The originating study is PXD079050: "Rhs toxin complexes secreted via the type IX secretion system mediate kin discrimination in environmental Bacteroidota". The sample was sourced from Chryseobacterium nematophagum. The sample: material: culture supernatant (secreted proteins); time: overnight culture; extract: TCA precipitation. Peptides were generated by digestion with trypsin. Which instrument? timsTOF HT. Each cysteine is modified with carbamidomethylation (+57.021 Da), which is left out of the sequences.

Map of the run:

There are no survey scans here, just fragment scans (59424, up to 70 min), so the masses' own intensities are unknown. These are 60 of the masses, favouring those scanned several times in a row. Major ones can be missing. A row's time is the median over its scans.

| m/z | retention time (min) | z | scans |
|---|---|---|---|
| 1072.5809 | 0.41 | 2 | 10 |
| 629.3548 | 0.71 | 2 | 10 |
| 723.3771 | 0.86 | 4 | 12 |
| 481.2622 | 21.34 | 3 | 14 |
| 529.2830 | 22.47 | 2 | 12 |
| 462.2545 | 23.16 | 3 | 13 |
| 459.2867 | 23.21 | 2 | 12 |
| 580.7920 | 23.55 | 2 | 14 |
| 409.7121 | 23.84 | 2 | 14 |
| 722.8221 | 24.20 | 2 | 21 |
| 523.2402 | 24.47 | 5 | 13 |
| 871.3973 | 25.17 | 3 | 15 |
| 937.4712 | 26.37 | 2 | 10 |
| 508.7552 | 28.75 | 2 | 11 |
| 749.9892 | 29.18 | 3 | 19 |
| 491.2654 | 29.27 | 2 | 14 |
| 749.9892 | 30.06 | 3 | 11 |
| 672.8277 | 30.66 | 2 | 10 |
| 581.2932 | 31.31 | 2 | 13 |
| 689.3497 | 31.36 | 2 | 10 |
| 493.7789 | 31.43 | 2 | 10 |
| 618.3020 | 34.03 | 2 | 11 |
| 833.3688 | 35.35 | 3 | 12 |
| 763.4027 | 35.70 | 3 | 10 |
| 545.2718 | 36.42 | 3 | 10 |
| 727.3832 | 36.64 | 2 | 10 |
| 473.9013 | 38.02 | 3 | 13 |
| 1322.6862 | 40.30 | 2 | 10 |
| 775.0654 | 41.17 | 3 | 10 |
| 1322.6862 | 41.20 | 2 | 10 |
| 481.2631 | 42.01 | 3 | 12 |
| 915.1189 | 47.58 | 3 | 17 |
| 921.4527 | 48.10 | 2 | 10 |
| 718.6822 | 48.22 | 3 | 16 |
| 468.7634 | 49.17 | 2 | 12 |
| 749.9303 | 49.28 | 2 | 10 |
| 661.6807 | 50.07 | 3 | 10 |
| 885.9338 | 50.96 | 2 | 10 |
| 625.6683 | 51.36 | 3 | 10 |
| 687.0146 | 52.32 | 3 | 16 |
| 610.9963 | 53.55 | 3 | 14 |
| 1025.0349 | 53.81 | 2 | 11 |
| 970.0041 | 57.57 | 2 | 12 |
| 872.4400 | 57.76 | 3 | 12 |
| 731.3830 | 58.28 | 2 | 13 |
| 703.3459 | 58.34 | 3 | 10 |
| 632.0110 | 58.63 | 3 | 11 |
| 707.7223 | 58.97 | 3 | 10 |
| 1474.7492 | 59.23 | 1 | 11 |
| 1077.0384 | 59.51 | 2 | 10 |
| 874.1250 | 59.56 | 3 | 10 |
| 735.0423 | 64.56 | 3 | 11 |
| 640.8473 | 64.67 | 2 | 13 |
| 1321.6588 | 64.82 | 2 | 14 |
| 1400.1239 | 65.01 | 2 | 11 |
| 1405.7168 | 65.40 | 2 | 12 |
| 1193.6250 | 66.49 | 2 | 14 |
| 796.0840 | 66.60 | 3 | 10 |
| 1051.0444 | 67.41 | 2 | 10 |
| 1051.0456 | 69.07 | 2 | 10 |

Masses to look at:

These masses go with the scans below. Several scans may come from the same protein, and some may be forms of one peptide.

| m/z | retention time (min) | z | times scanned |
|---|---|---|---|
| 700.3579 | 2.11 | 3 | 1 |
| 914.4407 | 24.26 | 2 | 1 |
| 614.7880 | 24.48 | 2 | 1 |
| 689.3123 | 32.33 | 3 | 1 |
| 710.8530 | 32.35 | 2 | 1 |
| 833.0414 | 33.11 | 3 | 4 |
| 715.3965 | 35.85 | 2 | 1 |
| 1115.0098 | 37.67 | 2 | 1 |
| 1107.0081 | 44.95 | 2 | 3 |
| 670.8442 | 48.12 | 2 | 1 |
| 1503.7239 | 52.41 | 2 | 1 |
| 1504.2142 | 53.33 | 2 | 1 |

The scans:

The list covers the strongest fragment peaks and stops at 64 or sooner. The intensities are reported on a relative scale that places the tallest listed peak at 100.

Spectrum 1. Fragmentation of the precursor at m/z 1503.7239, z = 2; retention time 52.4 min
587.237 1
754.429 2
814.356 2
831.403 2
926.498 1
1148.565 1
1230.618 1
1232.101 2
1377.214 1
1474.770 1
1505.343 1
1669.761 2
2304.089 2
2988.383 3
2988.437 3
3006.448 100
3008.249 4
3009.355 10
Peak identities: 754.429 = y6, 2304.089 = y21, 1230.618 = y23²⁺ +GV, 831.403 = b9, 587.237 = b6-NH3, 3006.448 = precursor
Best hit: NFDGIGVGAPNGNYYNGTIEQAPNLPWK
Chance of being right: 0.60
Could also be: another sequence or form (prob. 0.40)

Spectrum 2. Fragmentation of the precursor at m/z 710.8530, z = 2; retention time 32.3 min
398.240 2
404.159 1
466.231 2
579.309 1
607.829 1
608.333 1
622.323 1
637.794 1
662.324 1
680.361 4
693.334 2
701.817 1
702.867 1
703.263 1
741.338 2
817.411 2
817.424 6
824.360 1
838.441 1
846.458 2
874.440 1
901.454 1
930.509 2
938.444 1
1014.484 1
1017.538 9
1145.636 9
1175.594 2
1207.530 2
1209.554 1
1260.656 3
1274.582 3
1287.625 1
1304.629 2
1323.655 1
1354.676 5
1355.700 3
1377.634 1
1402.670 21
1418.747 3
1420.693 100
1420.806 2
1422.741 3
Peak identities: 466.231 = y4, 579.309 = y5 +L, 680.361 = y6 +T, 817.424 = y7 +H, 930.509 = y8 +L, 1017.538 = y9 +S, 1145.636 = y10 +K, 1260.656 = y11 +D, 404.159 = b3 +CDK, 741.338 = b6 +SLH, 1274.582 = b11, 637.794 = b11²⁺, 622.323 = y11-NH3²⁺, 824.360 = b7-H2O, 938.444 = b8-NH3, 1420.693 = precursor
Best hit: CDKSLHTLFGDK
Chance of being right: 0.99

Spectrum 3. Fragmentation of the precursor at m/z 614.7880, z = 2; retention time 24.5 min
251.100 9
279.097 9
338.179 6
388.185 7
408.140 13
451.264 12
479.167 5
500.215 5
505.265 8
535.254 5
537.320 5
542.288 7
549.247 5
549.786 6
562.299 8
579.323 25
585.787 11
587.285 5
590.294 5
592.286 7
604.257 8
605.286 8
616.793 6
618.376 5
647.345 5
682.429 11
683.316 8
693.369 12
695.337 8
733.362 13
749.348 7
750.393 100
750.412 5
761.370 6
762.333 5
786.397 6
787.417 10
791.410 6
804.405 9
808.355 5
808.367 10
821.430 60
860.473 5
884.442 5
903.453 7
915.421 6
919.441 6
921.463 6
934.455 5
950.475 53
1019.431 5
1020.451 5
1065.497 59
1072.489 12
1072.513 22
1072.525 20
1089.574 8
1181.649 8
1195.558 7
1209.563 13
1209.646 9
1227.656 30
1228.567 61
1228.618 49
Peak identities: 338.179 = y2 +YR, 451.264 = y3 +L, 579.323 = y4 +Q, 693.369 = y5 +N, 750.393 = y6 +G, 821.430 = y7 +A, 950.475 = y8 +E, 1065.497 = y9 +D, 279.097 = b2 +YD, 408.140 = b3 +E, 562.299 = y4-NH3, 733.362 = y6-NH3, 804.405 = y7-NH3, 251.100 = a2, 1228.567 = precursor
Best hit: YDEAGNQLYR
Chance of being right: 0.99

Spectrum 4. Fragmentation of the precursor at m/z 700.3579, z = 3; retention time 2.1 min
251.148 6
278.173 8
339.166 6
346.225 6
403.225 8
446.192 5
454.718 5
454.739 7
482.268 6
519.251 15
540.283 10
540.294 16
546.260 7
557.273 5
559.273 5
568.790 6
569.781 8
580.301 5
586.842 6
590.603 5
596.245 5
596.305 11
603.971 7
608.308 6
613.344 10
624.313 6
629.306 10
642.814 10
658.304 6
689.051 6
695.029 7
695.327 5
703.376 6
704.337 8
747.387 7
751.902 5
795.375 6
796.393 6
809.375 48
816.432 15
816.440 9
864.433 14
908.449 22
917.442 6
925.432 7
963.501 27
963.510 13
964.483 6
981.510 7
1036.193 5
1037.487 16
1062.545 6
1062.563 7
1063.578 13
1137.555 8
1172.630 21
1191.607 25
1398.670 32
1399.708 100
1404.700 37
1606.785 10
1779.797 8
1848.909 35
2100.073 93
Peak identities: 403.225 = y3 +EVR, 540.294 = y4 +H, 816.440 = y6 +LY, 963.501 = y7 +F, 1062.563 = y8 +V, 1191.607 = y9 +E, 596.305 = y9²⁺, 1404.700 = y11 +NV, 1606.785 = y13 +DS, 1848.909 = y15 +LE, 981.510 = y16²⁺ +L, 251.148 = b2 +HL, 608.308 = b5 +LED, 695.327 = b6 +S, 809.375 = b7 +N, 908.449 = b8 +V, 1037.487 = b9 +E, 519.251 = b9²⁺, 568.790 = b10²⁺ +V, 795.375 = y13-NH3²⁺, 346.225 = b3-H2O, 339.166 = b6-H2O²⁺
Best hit: HLLEDSNVEVFLYHEVR
Chance of being right: 0.99

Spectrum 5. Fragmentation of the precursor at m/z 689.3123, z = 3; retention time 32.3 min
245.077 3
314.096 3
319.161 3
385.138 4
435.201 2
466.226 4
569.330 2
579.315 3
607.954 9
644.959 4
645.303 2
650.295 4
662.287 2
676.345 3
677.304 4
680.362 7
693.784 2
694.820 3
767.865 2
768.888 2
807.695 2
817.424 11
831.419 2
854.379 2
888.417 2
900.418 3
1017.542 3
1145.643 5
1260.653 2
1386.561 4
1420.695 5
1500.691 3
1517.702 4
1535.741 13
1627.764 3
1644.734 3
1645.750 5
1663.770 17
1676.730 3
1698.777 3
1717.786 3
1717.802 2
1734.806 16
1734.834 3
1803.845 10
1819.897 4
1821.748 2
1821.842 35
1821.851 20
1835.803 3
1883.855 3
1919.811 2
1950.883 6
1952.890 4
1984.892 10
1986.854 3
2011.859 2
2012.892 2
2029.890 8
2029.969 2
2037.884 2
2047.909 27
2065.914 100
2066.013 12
Compared with scan 2, this peptide measures about 645.22 Da heavier. Shared peaks include that scan's y4, y5, y6, y7, y9, y10 and y11. Shifted by that mass: scan 2's b6 to 1386.561 (b12 here), b11 to 1919.811 (b17 here).
Peak identities: 319.161 = y3 +GDK, 466.226 = y4 +F, 579.315 = y5 +L, 680.362 = y6 +T, 817.424 = y7 +H, 1017.542 = y9 +SL, 1145.643 = y10 +K, 1260.653 = y11 +D, 1420.695 = y12 +C, 767.865 = y13²⁺ +N, 1663.770 = y14 +E, 1734.806 = y15 +A, 1821.842 = y16 +S, 607.954 = y16³⁺, 1950.883 = y17 +E, 245.077 = b2 +DE, 1386.561 = b12, 693.784 = b12²⁺, 1919.811 = b17, 1517.702 = y13-NH3, 1645.750 = y14-H2O, 1717.786 = y15-NH3, 1803.845 = y16-H2O, 314.096 = b3-H2O, 385.138 = b4-H2O, 2065.914 = precursor
Best hit: DESAENCDKSLHTLFGDK
Chance of being right: 0.99

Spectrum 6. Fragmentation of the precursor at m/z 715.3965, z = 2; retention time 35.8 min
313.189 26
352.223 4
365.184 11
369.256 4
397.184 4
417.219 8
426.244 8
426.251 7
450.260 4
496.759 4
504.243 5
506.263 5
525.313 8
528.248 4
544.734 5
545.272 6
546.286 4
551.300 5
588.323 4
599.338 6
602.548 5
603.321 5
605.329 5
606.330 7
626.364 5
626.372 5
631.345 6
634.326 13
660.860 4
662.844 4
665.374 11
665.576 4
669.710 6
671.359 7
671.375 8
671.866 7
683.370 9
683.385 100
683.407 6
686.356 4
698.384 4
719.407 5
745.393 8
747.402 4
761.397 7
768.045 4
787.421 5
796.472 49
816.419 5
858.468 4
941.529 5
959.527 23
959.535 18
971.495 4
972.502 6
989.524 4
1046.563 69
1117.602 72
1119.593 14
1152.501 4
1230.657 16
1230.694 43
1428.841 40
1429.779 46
Peak identities: 426.244 = y4, 525.313 = y5 +V, 626.364 = y6 +T, 683.385 = y7 +G, 796.472 = y8 +L, 959.527 = y9 +Y, 1046.563 = y10 +S, 1117.602 = y11 +A, 1230.694 = y12 +L, 313.189 = b3 +AQL, 634.326 = b6 +ASY, 747.402 = b7 +L, 665.374 = y7-H2O, 941.529 = y9-H2O, 671.359 = y13-NH3²⁺, 719.407 = a7, 1429.779 = precursor, 671.866 = y13-NH3²⁺ iso1
Best hit: AQLASYLGTVAAHK
Chance of being right: 0.99

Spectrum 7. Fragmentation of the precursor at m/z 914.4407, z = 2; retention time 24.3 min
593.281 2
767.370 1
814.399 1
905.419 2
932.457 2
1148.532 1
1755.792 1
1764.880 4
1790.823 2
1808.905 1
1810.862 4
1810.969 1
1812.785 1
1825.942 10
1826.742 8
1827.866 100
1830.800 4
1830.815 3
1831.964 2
Peak identities: 593.281 = y5, 932.457 = y8 +PQ(+0.98)I, 1148.532 = y10 +SE, 814.399 = y14²⁺, 767.370 = b7, 905.419 = precursor-H2O²⁺, 1827.866 = precursor
Best hit: AELQTHSEPQ(+0.98)ITTDEK
Chance of being right: 0.85
Could also be: another sequence or form (prob. 0.15)

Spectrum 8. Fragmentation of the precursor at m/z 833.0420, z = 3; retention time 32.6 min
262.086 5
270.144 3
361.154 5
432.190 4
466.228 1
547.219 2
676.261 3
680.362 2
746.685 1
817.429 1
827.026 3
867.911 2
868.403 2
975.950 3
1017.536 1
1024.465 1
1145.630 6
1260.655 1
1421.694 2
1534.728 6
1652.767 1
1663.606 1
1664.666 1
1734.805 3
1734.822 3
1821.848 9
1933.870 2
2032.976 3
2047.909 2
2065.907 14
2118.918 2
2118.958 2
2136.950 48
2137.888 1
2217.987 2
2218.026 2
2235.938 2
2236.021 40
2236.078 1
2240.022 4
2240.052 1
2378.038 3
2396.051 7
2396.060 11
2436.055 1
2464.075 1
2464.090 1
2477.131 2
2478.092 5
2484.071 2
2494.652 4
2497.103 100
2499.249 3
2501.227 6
Compared with scan 5, this peptide measures about 431.19 Da heavier. Shared peaks include scan 5's y4, y6, y7, y9, y10, y11, y15 and y16. Moved by the same mass: that scan's b2 to 676.261 (b6 here).
Peak identities: 466.228 = y4, 680.362 = y6 +TL, 817.429 = y7 +H, 1017.536 = y9 +SL, 1145.630 = y10 +K, 1260.655 = y11 +D, 1534.728 = y13 +NC, 1734.805 = y15 +AE, 867.911 = y15²⁺, 1821.848 = y16 +S, 975.950 = y17²⁺ +E, 2065.907 = y18 +D, 2136.950 = y19 +A, 2236.021 = y20 +V, 2396.051 = y21 +C, 262.086 = b2 +TC, 361.154 = b3 +V, 432.190 = b4 +A, 547.219 = b5 +D, 676.261 = b6 +E, 2235.938 = b20, 1933.870 = y17-NH3, 2047.909 = y18-H2O, 1024.465 = y18-H2O²⁺, 2118.958 = y19-H2O, 2218.026 = y20-H2O, 2378.038 = y21-H2O, 827.026 = precursor-H2O³⁺, 2497.103 = precursor
Best hit: TCVADESAENCDKSLHTLFGDK
Chance of being right: 0.99

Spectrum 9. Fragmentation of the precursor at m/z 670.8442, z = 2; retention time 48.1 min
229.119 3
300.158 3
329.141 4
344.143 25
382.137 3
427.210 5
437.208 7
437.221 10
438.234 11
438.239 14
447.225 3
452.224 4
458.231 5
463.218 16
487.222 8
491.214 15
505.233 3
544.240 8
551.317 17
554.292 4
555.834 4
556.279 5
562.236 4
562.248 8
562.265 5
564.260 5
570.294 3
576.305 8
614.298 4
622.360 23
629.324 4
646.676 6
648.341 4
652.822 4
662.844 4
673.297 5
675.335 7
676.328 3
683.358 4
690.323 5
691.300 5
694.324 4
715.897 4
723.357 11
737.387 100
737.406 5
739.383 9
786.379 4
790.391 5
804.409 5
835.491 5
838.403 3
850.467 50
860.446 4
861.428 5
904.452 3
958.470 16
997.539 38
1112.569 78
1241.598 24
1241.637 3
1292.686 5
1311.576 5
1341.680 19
Peak identities: 438.234 = y3 +YQK, 551.317 = y4 +L, 622.360 = y5 +A, 737.387 = y6 +D, 850.467 = y7 +I, 997.539 = y8 +F, 1112.569 = y9 +D, 1241.598 = y10 +E, 229.119 = b2 +VE, 344.143 = b3 +D, 491.214 = b4 +F, 463.218 = a4, 300.158 = internal-IDA, 447.225 = internal-FIDA, 505.233 = internal-EDFI
Best hit: VEDFIDALYQK
Chance of being right: 0.99

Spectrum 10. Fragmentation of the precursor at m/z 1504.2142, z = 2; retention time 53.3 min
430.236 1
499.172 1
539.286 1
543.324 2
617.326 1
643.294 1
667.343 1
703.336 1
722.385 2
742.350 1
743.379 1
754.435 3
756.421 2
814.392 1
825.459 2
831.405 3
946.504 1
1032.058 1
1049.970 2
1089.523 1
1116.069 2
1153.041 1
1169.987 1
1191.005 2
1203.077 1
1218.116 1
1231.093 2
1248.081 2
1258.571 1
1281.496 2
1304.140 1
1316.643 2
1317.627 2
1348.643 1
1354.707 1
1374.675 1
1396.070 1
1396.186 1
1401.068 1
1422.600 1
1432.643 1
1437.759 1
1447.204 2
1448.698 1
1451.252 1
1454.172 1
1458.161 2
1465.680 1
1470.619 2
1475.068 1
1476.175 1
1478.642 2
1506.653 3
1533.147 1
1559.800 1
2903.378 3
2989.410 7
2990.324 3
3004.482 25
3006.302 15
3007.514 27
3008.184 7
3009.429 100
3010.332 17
Peak identities: 543.324 = y4, 754.435 = y6 +PN, 825.459 = y7 +A, 1354.707 = y12, 1153.041 = y21²⁺, 1231.093 = y23²⁺ +GV, 1447.204 = y27²⁺, 703.336 = b7, 831.405 = b9 +GA, 742.350 = b8-H2O
Best hit: NFDGIGVGAPNGNYYNGTIEQ(+0.98)APNLPWK
Chance of being right: 0.40
Could also be: NFDGIGVGAPN(+0.98)GNYYNGTIEQAPNLPWK (prob. 0.15); NFDGIGVGAPNGNYYN(+0.98)GTIEQAPNLPWK (prob. 0.15); another sequence or form (prob. 0.30)
Too few site-determining ions to place the modification firmly.

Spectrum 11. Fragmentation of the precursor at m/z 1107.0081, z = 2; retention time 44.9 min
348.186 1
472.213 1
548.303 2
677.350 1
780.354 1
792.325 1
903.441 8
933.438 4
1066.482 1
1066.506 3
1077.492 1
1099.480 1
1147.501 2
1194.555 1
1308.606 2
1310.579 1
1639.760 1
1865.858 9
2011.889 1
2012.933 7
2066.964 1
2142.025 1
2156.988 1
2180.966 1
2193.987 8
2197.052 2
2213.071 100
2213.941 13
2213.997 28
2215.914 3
Peak identities: 348.186 = y3 +NSK, 548.303 = y5 +SI, 677.350 = y6 +E, 903.441 = y8 +PE, 1066.506 = y9 +Y, 1194.555 = y10 +Q, 1308.606 = y11 +N, 1639.760 = y14 +SML, 933.438 = y16²⁺ +PE, 2012.933 = y17 +F, 792.325 = b7, 1147.501 = b10 +LNQ, 1310.579 = b11 +Y, 1865.858 = b16
Best hit: AEFPESMLNQYPEESINSK
Chance of being right: 0.99

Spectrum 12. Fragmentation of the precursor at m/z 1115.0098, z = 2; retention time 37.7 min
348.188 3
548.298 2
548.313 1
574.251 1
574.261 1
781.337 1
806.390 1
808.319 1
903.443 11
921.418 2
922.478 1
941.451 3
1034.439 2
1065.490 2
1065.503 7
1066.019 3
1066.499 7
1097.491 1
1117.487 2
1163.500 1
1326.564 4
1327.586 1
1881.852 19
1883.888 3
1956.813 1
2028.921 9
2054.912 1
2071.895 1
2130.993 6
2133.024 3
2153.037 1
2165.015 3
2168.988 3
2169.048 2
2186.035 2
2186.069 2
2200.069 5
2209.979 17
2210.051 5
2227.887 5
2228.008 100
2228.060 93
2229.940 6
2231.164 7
Compared with scan 11, this peptide measures about 16.00 Da heavier. Recurring here: that scan's y3, y5, y8 and y9. Moved by the same mass: scan 11's b7 to 808.319, b10 to 1163.500, b11 to 1326.564, y17 to 2028.921.
Peak identities: 348.188 = y3 +NSK, 548.298 = y5 +SI, 806.390 = y7 +EE, 903.443 = y8 +P, 1066.499 = y9 +Y, 2028.921 = y17, 574.251 = b5, 808.319 = b7 +SM(+15.99), 1163.500 = b10 +LNQ, 1326.564 = b11 +Y
Best hit: AEFPESM(+15.99)LNQYPEESINSK
Chance of being right: 0.99

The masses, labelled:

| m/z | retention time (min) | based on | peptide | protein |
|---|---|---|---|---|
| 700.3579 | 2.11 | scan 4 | HLLEDSNVEVFLYHEVR | mqo |
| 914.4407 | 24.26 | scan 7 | AELQTHSEPQ(+0.98)ITTDEK | Secretion system C-terminal sorting domain-containing protein (A0A3M7LDD8) |
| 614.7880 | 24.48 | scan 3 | YDEAGNQLYR | Secretion system C-terminal sorting domain-containing protein (A0A3M7LDD8) |
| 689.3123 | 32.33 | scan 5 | DESAENCDKSLHTLFGDK | ALB of Homo sapiens, a contaminant |
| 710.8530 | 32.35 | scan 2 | CDKSLHTLFGDK | ALB of Homo sapiens, a contaminant |
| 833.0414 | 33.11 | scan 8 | TCVADESAENCDKSLHTLFGDK | ALB of Homo sapiens, a contaminant |
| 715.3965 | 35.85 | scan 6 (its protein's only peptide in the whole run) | AQLASYLGTVAAHK | TolC family protein (A0A3M7TI92) (rests on one peptide) |
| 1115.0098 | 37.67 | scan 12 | AEFPESM(+15.99)LNQYPEESINSK | ROK family protein (A0A3M7LF31) |
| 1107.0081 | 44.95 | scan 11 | AEFPESMLNQYPEESINSK | ROK family protein (A0A3M7LF31) |
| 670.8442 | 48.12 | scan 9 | VEDFIDALYQK | ROK family protein (A0A3M7LF31) |
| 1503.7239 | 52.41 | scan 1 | NFDGIGVGAPNGNYYNGTIEQAPNLPWK (uncertain) | ROK family protein (A0A3M7LF31), if the peptide is right |
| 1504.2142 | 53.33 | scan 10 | NFDGIGVGAPNGNYYNGTIEQ(+0.98)APNLPWK (only a guess) | ROK family protein (A0A3M7LF31), if the peptide is right |

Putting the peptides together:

- Scans 2, 5 and 8: 3 peptides of Albumin (ALB, P02768, Homo sapiens), a common contaminant. These scans cover residues 76-97 of its 609 residues.
- Scans 3 and 7: 2 peptides of Secretion system C-terminal sorting domain-containing protein (D1632_10725, A0A3M7LDD8). These scans cover residues 27-36 and 48-63 of its 150 residues.
- Scans 9, 11 and 12: 2 peptides of ROK family protein (D1632_01610, A0A3M7LF31). These scans cover residues 46-56 and 207-225 of its 322 residues. Scans 1 and 10 may belong here too.